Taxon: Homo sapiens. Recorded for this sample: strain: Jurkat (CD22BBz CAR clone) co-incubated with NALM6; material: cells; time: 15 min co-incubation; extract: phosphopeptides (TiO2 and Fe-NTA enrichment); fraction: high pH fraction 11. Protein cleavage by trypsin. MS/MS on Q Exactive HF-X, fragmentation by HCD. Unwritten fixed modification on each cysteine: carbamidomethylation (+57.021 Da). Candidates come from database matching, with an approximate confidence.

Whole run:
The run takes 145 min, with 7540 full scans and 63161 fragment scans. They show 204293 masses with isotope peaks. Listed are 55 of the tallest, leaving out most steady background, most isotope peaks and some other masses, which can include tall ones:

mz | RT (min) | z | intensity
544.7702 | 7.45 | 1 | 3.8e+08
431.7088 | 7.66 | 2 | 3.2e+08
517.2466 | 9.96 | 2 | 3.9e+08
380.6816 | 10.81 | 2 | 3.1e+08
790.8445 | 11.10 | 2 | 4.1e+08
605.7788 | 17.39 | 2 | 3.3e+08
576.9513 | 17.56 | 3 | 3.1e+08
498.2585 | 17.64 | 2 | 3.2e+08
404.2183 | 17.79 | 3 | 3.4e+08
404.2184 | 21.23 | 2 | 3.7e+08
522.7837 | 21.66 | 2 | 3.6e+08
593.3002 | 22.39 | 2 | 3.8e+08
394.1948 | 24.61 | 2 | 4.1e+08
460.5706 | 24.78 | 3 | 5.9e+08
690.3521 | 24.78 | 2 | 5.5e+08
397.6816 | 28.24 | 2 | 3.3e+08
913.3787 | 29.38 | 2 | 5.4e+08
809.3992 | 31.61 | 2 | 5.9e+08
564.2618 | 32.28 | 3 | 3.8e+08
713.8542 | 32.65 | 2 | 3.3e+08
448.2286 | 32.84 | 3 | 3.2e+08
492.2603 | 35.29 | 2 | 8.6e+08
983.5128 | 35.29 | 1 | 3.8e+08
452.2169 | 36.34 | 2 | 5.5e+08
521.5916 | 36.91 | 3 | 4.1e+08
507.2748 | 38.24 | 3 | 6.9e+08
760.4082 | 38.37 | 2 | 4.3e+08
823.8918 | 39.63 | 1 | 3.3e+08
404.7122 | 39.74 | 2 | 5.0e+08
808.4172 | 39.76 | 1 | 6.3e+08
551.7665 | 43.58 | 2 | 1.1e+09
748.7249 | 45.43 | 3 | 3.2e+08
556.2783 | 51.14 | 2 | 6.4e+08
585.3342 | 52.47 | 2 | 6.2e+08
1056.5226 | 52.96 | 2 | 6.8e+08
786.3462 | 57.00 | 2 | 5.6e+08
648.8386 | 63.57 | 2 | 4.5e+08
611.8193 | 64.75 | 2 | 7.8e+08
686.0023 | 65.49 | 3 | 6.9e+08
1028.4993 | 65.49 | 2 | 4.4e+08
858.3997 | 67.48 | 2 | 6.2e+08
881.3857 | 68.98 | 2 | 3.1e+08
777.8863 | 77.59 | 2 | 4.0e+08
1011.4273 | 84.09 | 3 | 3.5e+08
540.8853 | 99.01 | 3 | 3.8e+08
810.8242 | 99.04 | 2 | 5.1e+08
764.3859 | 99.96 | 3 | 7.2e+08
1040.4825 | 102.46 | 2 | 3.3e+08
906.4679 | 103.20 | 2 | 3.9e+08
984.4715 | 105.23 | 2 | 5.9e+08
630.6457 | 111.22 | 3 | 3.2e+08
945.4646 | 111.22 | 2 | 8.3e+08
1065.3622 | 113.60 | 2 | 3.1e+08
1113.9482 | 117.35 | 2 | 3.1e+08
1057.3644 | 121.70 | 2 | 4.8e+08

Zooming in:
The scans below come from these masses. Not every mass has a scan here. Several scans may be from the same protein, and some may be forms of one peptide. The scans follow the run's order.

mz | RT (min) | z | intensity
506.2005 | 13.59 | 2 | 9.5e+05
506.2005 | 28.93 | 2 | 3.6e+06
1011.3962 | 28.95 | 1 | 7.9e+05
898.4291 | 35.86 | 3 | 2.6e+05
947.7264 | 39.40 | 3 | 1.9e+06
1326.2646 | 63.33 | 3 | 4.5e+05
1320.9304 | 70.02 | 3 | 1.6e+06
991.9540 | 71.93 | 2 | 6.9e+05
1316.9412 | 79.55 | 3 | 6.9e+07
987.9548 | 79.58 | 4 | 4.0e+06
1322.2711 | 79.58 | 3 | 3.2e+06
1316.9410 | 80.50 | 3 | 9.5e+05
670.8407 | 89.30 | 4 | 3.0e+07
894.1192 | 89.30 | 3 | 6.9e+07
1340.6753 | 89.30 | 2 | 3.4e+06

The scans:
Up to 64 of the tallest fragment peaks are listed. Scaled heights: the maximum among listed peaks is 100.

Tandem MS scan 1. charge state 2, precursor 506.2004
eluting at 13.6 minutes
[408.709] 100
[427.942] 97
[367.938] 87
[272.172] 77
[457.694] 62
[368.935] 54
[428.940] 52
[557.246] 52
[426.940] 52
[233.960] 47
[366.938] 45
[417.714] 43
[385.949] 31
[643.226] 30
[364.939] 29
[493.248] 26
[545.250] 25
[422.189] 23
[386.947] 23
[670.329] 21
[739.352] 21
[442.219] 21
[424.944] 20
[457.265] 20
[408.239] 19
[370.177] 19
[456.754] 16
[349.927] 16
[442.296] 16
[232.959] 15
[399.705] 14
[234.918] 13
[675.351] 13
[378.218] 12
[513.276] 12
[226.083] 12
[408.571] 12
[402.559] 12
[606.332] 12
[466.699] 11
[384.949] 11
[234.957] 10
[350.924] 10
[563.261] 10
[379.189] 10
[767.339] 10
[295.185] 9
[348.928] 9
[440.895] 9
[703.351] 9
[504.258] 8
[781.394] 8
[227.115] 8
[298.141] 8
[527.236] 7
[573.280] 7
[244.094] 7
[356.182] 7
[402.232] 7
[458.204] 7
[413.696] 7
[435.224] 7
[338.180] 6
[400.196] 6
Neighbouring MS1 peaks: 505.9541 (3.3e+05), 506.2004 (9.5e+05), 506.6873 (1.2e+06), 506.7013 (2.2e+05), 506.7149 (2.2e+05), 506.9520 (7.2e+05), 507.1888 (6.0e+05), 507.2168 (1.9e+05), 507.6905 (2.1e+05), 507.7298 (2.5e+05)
Peak labels: 244.094 (b3-H3PO4+) | 295.185 (y2+) | 370.177 (y6-H3PO4++) | 378.218 (y3-CH4SO+) | 413.696 (y7-H3PO4++) | 442.219 (y3+) | 493.248 (y4-CH4SO+) | 557.246 (y4+) | 606.332 (y5-CH4SO+) | 670.329 (y5+) | 739.352 (y6-H3PO4+)
Possible sequences:
* SSS(+79.97)LDM(+15.99)NR(+6.02): more likely than not
* SS(+79.97)SLDM(+15.99)NR(+6.02): less likely
Protein: RalBP1-associated Eps domain-containing protein 1 (REPS1, Q96D71)

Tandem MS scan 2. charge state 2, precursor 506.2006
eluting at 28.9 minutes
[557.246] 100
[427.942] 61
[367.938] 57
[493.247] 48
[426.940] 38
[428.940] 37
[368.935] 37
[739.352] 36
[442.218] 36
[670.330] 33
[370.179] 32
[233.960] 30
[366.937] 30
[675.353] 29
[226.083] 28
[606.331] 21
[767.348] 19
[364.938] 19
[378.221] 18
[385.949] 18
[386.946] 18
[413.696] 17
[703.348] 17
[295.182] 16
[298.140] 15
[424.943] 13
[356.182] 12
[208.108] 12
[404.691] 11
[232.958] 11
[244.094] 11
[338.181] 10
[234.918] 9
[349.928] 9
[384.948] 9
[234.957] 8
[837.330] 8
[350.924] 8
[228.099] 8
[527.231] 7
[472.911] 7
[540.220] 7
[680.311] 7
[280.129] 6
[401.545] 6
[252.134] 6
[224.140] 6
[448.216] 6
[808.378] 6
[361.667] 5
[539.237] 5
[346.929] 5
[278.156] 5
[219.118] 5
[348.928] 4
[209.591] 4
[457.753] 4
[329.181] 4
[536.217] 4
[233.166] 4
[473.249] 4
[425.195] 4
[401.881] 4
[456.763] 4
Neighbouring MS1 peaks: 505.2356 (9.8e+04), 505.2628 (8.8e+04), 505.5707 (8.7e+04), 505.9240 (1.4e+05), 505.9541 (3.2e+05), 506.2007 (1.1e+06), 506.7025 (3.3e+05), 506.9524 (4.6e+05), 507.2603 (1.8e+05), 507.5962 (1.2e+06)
Peak labels: 244.094 (b3-H3PO4+) | 278.156 (y2-NH3+) | 295.182 (y2+) | 370.179 (y6-H3PO4++) | 378.221 (y3-CH4SO+) | 413.696 (y7-H3PO4++) | 425.195 (y3-NH3+) | 442.218 (y3+) | 493.247 (y4-CH4SO+) | 539.237 (y4-H2O+) | 540.220 (y4-NH3+) | 557.246 (y4+) | 606.331 (y5-CH4SO+) | 670.330 (y5+) | 739.352 (y6-H3PO4+) | 837.330 (y6+)
Possible sequences:
* SSS(+79.97)LDM(+15.99)NR(+6.02): almost certain
Protein: RalBP1-associated Eps domain-containing protein 1 (REPS1, Q96D71)

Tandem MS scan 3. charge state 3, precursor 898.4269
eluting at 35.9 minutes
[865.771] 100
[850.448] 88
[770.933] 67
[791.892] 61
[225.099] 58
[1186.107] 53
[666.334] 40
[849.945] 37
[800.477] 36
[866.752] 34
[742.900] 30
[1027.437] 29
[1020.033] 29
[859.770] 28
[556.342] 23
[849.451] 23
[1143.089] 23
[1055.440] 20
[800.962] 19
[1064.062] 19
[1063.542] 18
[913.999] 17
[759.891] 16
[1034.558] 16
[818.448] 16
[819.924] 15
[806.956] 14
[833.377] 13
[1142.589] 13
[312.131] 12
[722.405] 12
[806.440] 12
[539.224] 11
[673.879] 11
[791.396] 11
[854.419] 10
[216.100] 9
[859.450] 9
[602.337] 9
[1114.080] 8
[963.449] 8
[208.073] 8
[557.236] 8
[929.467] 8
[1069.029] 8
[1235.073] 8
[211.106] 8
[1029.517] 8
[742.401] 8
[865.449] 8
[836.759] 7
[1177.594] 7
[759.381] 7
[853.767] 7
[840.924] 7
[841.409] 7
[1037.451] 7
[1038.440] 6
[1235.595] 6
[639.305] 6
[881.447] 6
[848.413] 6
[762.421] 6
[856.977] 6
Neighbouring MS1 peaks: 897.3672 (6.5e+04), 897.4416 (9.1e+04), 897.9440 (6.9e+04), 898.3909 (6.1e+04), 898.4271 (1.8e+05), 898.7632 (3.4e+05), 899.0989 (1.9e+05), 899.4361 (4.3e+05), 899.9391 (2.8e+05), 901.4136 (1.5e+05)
Peak labels: 225.099 (b2+) | 312.131 (b3+) | 539.224 (b6-H2O+) | 557.236 (b6+) | 673.879 (y12-H3PO4++) | 722.405 (y13-H3PO4++) | 770.933 (y14-H3PO4++) | 806.440 (y15-H3PO4++) | 819.924 (y14++) | 856.977 (y16-H3PO4++) | 865.771 (precursor-H3PO4+++) | 913.999 (y17-H3PO4++) | 1020.033 (y19-H3PO4++) | 1055.440 (b11+) | 1063.542 (y20-H3PO4++) | 1069.029 (y19++) | 1114.080 (y21-H3PO4++) | 1142.589 (y22-H3PO4++) | 1143.089 (y22-H3PO4++ isotope) | 1186.107 (y23-H3PO4++) | 1235.073 (y23++)
Possible sequences:
* SHSGTSPDNTAPPPPPPR(+6.02)PQPSHS(+79.97)R(+6.02): about even
* SHSGTSPDNTAPPPPPPR(+6.02)PQPS(+79.97)HSR(+6.02): about even
Protein: RalBP1-associated Eps domain-containing protein 1 (REPS1, Q96D71)

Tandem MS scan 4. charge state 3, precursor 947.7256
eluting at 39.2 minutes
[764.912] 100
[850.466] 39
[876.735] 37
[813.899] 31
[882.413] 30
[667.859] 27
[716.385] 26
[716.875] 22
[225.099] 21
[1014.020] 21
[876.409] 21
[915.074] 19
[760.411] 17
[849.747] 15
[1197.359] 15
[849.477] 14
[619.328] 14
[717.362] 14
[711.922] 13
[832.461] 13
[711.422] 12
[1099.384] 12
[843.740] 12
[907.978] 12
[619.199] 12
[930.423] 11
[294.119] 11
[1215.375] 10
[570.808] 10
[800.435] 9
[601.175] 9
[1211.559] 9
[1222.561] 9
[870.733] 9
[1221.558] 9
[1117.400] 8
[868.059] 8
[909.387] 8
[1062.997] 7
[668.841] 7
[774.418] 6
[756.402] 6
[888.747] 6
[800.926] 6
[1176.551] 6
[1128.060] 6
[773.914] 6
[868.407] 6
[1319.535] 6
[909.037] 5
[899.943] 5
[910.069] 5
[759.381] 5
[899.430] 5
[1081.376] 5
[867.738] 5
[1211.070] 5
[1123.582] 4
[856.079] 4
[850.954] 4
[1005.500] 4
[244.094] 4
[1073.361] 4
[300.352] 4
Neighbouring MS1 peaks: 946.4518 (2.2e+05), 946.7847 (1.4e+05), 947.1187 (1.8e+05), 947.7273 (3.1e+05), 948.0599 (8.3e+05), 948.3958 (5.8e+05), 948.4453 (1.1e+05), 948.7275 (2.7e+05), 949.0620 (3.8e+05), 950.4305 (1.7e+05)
Peak labels: 225.099 (b2+) | 294.119 (b3-H3PO4+) | 570.808 (y10-H3PO4++) | 619.328 (y11-H3PO4++) | 667.859 (y12-H3PO4++) | 716.385 (y13-H3PO4++) | 764.912 (y14-H3PO4++) | 800.435 (y15-H3PO4++) | 813.899 (y14++) | 850.954 (y16-H3PO4++) | 899.943 (y16++) | 907.978 (y17-H3PO4++) | 915.074 (precursor-H3PO4+++) | 1014.020 (y19-H3PO4++) | 1062.997 (y19++) | 1117.400 (b11-H3PO4+) | 1176.551 (y22-H3PO4++) | 1197.359 (b11-H2O+) | 1215.375 (b11+) | 1221.558 (y10-NH3+) | 1222.561 (y10-NH3+ isotope)
Possible sequences:
* SHS(+79.97)GTS(+79.97)PDNTAPPPPPPRPQPS(+79.97)HSR: less likely
* SHS(+79.97)GTS(+79.97)PDNTAPPPPPPRPQPSHS(+79.97)R: less likely
* S(+79.97)HSGTS(+79.97)PDNTAPPPPPPRPQPS(+79.97)HSR: less likely
* S(+79.97)HSGTS(+79.97)PDNTAPPPPPPRPQPSHS(+79.97)R: less likely
Protein: RalBP1-associated Eps domain-containing protein 1 (REPS1, Q96D71)

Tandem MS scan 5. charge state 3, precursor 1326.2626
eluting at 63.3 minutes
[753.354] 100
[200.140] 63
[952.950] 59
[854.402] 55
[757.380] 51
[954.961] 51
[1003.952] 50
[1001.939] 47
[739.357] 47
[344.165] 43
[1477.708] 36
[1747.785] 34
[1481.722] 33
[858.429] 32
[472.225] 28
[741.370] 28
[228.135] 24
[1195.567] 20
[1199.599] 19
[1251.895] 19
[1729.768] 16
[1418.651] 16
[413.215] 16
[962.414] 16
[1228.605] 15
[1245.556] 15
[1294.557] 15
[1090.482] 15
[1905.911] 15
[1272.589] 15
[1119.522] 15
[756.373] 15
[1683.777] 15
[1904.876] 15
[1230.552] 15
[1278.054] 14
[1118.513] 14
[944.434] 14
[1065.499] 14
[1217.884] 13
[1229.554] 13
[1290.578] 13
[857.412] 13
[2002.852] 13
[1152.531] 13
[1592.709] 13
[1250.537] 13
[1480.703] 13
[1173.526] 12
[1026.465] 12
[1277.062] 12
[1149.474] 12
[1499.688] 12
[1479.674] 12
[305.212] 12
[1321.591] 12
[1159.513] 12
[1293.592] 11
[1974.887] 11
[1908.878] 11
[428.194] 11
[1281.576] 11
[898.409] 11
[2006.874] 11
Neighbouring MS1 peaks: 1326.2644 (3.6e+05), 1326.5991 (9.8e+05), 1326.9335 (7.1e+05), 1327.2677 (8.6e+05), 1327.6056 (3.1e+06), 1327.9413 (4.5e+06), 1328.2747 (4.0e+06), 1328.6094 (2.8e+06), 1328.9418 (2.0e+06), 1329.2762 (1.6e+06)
Peak labels: 200.140 (a2+) | 228.135 (b2+) | 344.165 (int. PVM(+15.99)) | 413.215 (y3+) | 472.225 (int. PVM(+15.99)Q) | 739.357 (y13++) | 753.354 (y6+) | 756.373 (b7+) | 854.402 (y7+) | 857.412 (b8+) | 952.950 (y18-H3PO4++) | 1001.939 (y18++) | 1195.567 (y10+) | 1293.592 (precursor-H3PO4+++) | 1321.591 (y25-H2O++) | 1477.708 (y13+)
Possible sequences:
* QVPVM(+15.99)QGTGM(+15.99)QGASIQGGSQPGGFS(+79.97)PGQNQVTPQDHEK: highly likely
Protein: Cleavage stimulation factor subunit 2 (CSTF2, P33240)

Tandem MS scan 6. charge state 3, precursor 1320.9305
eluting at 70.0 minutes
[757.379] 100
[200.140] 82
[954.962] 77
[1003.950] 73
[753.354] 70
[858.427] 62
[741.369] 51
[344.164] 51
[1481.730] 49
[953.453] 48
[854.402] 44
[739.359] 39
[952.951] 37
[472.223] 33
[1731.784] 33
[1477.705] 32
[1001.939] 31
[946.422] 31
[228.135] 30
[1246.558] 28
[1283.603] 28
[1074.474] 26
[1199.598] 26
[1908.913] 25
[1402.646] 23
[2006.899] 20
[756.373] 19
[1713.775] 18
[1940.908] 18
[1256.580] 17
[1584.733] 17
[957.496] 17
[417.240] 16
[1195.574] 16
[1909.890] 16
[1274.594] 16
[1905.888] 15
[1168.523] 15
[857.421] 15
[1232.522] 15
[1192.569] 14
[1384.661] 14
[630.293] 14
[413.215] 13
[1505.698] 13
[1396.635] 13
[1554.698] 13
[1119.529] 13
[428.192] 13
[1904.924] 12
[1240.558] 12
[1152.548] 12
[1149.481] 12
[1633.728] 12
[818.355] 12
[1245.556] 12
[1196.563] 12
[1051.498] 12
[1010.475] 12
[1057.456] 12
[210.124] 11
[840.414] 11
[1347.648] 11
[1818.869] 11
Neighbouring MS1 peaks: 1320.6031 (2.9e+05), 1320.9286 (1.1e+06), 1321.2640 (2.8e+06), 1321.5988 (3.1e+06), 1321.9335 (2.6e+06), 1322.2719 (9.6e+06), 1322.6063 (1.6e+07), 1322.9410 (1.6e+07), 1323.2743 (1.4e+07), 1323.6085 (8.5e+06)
Relative to scan 5, the neutral mass is about 16.00 Da lighter. Shared peaks include scan 5's b8+, y3+, y6+, y7+, y10+, y13+, y13++ and y18++.
Peak labels: 200.140 (a2+) | 210.124 (b2-H2O+) | 228.135 (b2+) | 344.164 (int. PVM(+15.99)) | 413.215 (y3+) | 428.192 (int. GQNQ) | 472.223 (int. PVM(+15.99)Q) | 630.293 (int. PVM(+15.99)QGT) | 739.359 (y13++) | 753.354 (y6+) | 756.373 (b7+) | 854.402 (y7+) | 857.421 (b8+) | 952.951 (y18-H3PO4++) | 953.453 (y18-H3PO4++ isotope) | 1001.939 (y18++) | 1057.456 (y19-NH3++) | 1195.574 (y10+) | 1477.705 (y13+) | 1940.908 (b20-H2O+)
Possible sequences:
* QVPVM(+15.99)QGTGMQGASIQGGSQPGGFS(+79.97)PGQNQVTPQDHEK: highly likely
Protein: Cleavage stimulation factor subunit 2 (CSTF2, P33240)

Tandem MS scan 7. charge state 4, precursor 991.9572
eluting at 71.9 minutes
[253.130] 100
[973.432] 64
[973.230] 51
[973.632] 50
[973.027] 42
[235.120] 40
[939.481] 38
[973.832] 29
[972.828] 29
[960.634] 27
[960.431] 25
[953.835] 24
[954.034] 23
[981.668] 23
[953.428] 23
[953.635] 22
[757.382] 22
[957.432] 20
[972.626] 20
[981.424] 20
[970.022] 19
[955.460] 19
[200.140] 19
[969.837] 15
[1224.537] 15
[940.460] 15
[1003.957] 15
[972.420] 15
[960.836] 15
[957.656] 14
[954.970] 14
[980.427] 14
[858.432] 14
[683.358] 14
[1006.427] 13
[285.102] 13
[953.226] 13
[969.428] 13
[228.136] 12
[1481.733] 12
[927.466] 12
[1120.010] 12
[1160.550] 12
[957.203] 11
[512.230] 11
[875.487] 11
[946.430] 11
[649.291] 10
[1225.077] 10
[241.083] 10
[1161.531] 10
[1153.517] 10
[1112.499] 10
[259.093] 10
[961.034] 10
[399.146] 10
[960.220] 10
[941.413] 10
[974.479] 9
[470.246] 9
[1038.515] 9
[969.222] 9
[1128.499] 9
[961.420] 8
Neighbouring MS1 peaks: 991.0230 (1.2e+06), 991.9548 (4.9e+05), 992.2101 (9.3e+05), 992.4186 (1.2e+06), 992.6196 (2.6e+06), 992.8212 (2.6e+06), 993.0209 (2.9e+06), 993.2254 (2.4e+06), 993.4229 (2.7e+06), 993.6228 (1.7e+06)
Peak labels: 200.140 (a2+) | 228.136 (b2+) | 253.130 (y6+++) | 470.246 (y8-H2O++) | 683.358 (b6+) | 757.382 (y6+) | 858.432 (y7+) | 939.481 (y8-H2O+) | 946.430 (y17-H2O++) | 954.970 (y18-H3PO4++) | 1003.957 (y18++) | 1481.733 (y13+)
Possible sequences:
* QVPVMQGTGM(+15.99)QGASIQGGSQPGGFS(+79.97)PGQNQVTPQDHEK(+4.03): about even
* QVPVM(+15.99)QGTGMQGASIQGGSQPGGFS(+79.97)PGQNQVTPQDHEK(+4.03): less likely
Protein: Cleavage stimulation factor subunit 2 (CSTF2, P33240), if the peptide is right

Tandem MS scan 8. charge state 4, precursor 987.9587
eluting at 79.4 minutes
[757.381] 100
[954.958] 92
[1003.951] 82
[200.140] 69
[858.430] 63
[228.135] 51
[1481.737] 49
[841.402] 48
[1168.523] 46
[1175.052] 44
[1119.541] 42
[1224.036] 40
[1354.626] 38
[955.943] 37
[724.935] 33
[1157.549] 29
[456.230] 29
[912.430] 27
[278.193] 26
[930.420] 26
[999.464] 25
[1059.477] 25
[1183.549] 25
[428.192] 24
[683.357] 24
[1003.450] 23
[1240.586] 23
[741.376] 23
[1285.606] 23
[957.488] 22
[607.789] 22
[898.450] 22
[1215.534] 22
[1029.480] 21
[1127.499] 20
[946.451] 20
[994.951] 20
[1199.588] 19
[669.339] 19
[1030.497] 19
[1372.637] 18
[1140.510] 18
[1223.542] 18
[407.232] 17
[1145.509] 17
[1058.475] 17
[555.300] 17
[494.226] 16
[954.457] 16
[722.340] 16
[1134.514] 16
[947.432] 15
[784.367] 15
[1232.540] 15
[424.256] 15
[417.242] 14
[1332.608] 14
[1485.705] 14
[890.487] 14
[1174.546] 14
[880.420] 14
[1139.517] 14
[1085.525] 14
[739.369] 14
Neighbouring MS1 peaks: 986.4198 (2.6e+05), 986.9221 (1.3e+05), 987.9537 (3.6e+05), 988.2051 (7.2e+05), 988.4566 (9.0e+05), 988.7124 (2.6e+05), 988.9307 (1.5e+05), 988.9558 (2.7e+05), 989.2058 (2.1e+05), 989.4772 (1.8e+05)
Peak labels: 200.140 (a2+) | 228.135 (b2+) | 407.232 (b4-NH3+) | 417.242 (y3+) | 424.256 (b4+) | 428.192 (int. GQNQ) | 456.230 (int. PVMQ) | 555.300 (b5+) | 683.357 (b6+) | 739.369 (y6-H2O+) | 741.376 (y13++) | 757.381 (y6+) | 841.402 (y7-NH3+) | 858.430 (y7+) | 898.450 (b9+) | 912.430 (y26+++) | 954.958 (y18-H3PO4++) | 955.943 (y37++++) | 957.488 (y8+) | 994.951 (y18-H2O++) | 1003.951 (y18++) | 1029.480 (b10+) | 1059.477 (y19-NH3++) | 1119.541 (y22-H3PO4++) | 1140.510 (b11-NH3+) | 1157.549 (b11+) | 1168.523 (y22++) | 1183.549 (y23-H3PO4++) | 1199.588 (y10+) | 1223.542 (y23-H2O++) | 1224.036 (y23-NH3++) | 1232.540 (y23++) | 1285.606 (b13+) | 1332.608 (y25++) | 1354.626 (b14-H2O+) | 1372.637 (b14+) | 1481.737 (y13+) | 1485.705 (b15+)
Possible sequences:
* QVPVMQGTGMQGASIQGGSQPGGFS(+79.97)PGQNQVTPQDHEK(+4.03): almost certain
Protein: Cleavage stimulation factor subunit 2 (CSTF2, P33240)

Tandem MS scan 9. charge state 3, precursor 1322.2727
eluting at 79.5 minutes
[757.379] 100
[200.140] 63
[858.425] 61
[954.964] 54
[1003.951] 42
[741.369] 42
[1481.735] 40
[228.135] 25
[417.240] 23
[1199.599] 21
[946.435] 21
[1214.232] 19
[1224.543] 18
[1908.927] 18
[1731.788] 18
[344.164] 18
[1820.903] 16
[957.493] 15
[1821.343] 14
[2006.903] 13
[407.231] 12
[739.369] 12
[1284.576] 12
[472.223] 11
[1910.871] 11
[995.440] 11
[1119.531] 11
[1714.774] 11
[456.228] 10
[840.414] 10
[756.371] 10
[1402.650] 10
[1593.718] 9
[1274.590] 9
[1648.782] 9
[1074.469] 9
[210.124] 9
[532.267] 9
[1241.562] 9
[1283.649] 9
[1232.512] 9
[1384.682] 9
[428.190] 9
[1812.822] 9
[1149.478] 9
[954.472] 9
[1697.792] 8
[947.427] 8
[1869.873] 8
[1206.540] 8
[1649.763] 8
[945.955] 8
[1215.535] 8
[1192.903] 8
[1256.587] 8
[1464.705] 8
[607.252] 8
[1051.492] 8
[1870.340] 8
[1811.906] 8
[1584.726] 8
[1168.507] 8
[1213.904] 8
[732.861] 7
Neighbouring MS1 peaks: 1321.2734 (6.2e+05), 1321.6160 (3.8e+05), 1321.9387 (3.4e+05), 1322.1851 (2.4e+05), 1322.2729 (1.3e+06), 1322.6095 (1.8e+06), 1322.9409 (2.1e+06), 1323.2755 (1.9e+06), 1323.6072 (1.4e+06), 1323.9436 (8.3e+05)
Against scan 6, this peptide measures about 4.03 Da heavier. Recurring here: scan 6's b2+ and b7+. Moved by the same mass: scan 6's y3+ to 417.240, y6+ to 757.379, y7+ to 858.425, y10+ to 1199.599, y13+ to 1481.735.
Peak labels: 200.140 (a2+) | 210.124 (b2-H2O+) | 228.135 (b2+) | 344.164 (int. PVM(+15.99)) | 407.231 (b4-NH3+) | 417.240 (y3+) | 428.190 (int. GQNQ) | 472.223 (int. PVM(+15.99)Q) | 532.267 (y4+) | 607.252 (int. PQDHE) | 732.861 (y13-NH3++) | 739.369 (y6-H2O+) | 741.369 (y13++) | 756.371 (b7+) | 757.379 (y6+) | 840.414 (y7-H2O+) | 858.425 (y7+) | 954.964 (y18-H3PO4++) | 957.493 (y8+) | 995.440 (y18-NH3++) | 1003.951 (y18++) | 1119.531 (y22-H3PO4++) | 1199.599 (y10+) | 1284.576 (b13-NH3+) | 1384.682 (y12+) | 1464.705 (y13-NH3+) | 1481.735 (y13+) | 1648.782 (y33-H3PO4++) | 1869.873 (y37-H3PO4++) | 1908.927 (y18-H3PO4+) | 2006.903 (y18+)
Possible sequences:
* QVPVM(+15.99)QGTGMQGASIQGGSQPGGFS(+79.97)PGQNQVTPQDHEK(+4.03): highly likely
Protein: Cleavage stimulation factor subunit 2 (CSTF2, P33240)

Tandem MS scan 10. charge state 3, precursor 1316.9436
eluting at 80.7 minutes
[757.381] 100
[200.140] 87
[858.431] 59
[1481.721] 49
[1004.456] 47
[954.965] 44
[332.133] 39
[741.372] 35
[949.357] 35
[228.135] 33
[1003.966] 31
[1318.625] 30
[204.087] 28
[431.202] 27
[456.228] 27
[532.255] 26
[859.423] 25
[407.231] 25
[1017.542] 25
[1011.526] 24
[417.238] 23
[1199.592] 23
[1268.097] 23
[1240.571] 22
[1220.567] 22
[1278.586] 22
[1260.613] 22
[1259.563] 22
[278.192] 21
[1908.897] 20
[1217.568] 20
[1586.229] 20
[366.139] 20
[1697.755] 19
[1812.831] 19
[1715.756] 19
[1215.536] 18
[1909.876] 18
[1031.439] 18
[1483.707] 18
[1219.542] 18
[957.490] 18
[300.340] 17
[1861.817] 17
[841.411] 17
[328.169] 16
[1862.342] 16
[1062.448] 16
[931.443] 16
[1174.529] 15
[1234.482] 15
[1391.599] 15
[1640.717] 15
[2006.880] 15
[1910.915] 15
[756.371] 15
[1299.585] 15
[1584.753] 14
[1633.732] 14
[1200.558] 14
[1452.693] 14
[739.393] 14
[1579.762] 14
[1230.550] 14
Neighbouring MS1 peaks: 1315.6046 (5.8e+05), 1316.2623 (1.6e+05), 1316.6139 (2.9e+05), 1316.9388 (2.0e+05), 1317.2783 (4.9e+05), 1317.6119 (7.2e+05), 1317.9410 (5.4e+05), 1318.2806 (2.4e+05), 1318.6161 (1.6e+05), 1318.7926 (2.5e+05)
Same neutral mass as scan 8, at another charge. The peaks in common include scan 8's y3+, y6+, y7+, y8+, y10+, y13+, y13++ and y18++.
Peak labels: 200.140 (a2+) | 228.135 (b2+) | 328.169 (int. PVM) | 407.231 (b4-NH3+) | 417.238 (y3+) | 456.228 (int. PVMQ) | 741.372 (y13++) | 757.381 (y6+) | 841.411 (b8+) | 858.431 (y7+) | 954.965 (y18-H3PO4++) | 957.490 (y8+) | 1003.966 (y18++) | 1199.592 (y10+) | 1481.721 (y13+) | 1584.753 (y32-H3PO4++) | 1633.732 (y32++) | 1697.755 (y33++) | 1812.831 (y35++) | 1908.897 (y18-H3PO4+) | 2006.880 (y18+)
Possible sequences:
* QVPVMQGTGMQGASIQGGSQPGGFS(+79.97)PGQNQVTPQDHEK(+4.03): highly likely
Protein: Cleavage stimulation factor subunit 2 (CSTF2, P33240)

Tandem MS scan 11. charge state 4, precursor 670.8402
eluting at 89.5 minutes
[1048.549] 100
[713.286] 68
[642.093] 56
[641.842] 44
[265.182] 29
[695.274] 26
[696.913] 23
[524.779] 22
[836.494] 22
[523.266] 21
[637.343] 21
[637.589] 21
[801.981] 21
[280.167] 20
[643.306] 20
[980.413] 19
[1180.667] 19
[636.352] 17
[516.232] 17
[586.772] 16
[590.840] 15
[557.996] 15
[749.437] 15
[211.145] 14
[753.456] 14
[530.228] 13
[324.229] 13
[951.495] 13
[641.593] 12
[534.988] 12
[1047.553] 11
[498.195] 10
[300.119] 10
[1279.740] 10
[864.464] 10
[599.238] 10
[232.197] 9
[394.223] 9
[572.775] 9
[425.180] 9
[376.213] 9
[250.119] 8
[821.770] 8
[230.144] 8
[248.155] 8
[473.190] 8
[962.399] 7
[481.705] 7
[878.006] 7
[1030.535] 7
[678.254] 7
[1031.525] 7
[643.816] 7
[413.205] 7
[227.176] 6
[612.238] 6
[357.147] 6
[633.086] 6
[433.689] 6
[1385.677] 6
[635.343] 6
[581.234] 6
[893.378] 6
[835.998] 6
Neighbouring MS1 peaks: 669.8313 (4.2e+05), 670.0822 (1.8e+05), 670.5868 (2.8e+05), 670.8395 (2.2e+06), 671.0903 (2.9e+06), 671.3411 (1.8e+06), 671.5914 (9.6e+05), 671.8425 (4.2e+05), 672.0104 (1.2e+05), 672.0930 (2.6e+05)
Peak labels: 211.145 (int. PL) | 227.176 (int. LL) | 232.197 (int. VK(+4.03)) | 248.155 (y2-NH3+) | 265.182 (y2+) | 300.119 (int. PSD) | 324.229 (int. PLL) | 357.147 (b7++) | 376.213 (y3-H2O+) | 394.223 (y3+) | 413.205 (int. PSDL) | 498.195 (b5+) | 523.266 (y4+) | 524.779 (y9++) | 534.988 (y14+++) | 581.234 (b6-H2O+) | 590.840 (y10++) | 599.238 (b6+) | 636.352 (y5+) | 695.274 (b7-H2O+) | 696.913 (y12++) | 713.286 (b7+) | 749.437 (y6+) | 753.456 (y13++) | 801.981 (y14++) | 836.494 (y15-H3PO4++) | 864.464 (y7+) | 893.378 (b9-H2O+) | 951.495 (y8+) | 980.413 (b10-H3PO4+) | 1030.535 (y9-H2O+) | 1031.525 (y9-NH3+) | 1048.549 (y9+) | 1180.667 (y10+) | 1279.740 (y11+)
Possible sequences:
* TGSDHTNPTS(+79.97)PLLVK(+4.03)PSDLLEENK(+4.03): almost certain
Protein: RalBP1-associated Eps domain-containing protein 1 (REPS1, Q96D71)

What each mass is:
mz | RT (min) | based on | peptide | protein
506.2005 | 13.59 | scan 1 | SSS(+79.97)LDM(+15.99)NR(+6.02) (site uncertain) | REPS1
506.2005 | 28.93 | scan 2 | SSS(+79.97)LDM(+15.99)NR(+6.02) | REPS1
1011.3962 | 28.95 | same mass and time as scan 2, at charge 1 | SSS(+79.97)LDM(+15.99)NR(+6.02) | REPS1
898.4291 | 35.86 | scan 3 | SHSGTSPDNTAPPPPPPR(+6.02)PQPSHS(+79.97)R(+6.02) (site uncertain) | REPS1
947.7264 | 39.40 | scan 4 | SHS(+79.97)GTS(+79.97)PDNTAPPPPPPRPQPS(+79.97)HSR (site uncertain) | REPS1
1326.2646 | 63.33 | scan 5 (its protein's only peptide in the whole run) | QVPVM(+15.99)QGTGM(+15.99)QGASIQGGSQPGGFS(+79.97)PGQNQVTPQDHEK | CSTF2 (rests on one peptide)
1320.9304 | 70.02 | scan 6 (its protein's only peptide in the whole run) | QVPVM(+15.99)QGTGMQGASIQGGSQPGGFS(+79.97)PGQNQVTPQDHEK | CSTF2 (rests on one peptide)
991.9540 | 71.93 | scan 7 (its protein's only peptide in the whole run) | QVPVMQGTGM(+15.99)QGASIQGGSQPGGFS(+79.97)PGQNQVTPQDHEK(+4.03) (only a guess) | CSTF2, if the peptide is right (rests on one peptide)
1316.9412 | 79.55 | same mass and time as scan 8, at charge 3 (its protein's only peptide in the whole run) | QVPVMQGTGMQGASIQGGSQPGGFS(+79.97)PGQNQVTPQDHEK(+4.03) | CSTF2 (rests on one peptide)
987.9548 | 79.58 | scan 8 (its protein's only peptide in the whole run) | QVPVMQGTGMQGASIQGGSQPGGFS(+79.97)PGQNQVTPQDHEK(+4.03) | CSTF2 (rests on one peptide)
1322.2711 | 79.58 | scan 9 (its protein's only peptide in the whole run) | QVPVM(+15.99)QGTGMQGASIQGGSQPGGFS(+79.97)PGQNQVTPQDHEK(+4.03) | CSTF2 (rests on one peptide)
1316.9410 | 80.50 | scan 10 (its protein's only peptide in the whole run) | QVPVMQGTGMQGASIQGGSQPGGFS(+79.97)PGQNQVTPQDHEK(+4.03) | CSTF2 (rests on one peptide)
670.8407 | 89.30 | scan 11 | TGSDHTNPTS(+79.97)PLLVK(+4.03)PSDLLEENK(+4.03) | REPS1
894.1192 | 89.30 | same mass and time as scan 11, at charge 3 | TGSDHTNPTS(+79.97)PLLVK(+4.03)PSDLLEENK(+4.03) | REPS1
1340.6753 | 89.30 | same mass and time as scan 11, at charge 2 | TGSDHTNPTS(+79.97)PLLVK(+4.03)PSDLLEENK(+4.03) | REPS1

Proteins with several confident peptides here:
- Scans 1, 2, 3, 4 and 11: 3 peptides of RalBP1-associated Eps domain-containing protein 1 (REPS1, Q96D71). These scans cover residues 473-496 and 535-567 of its 796 residues.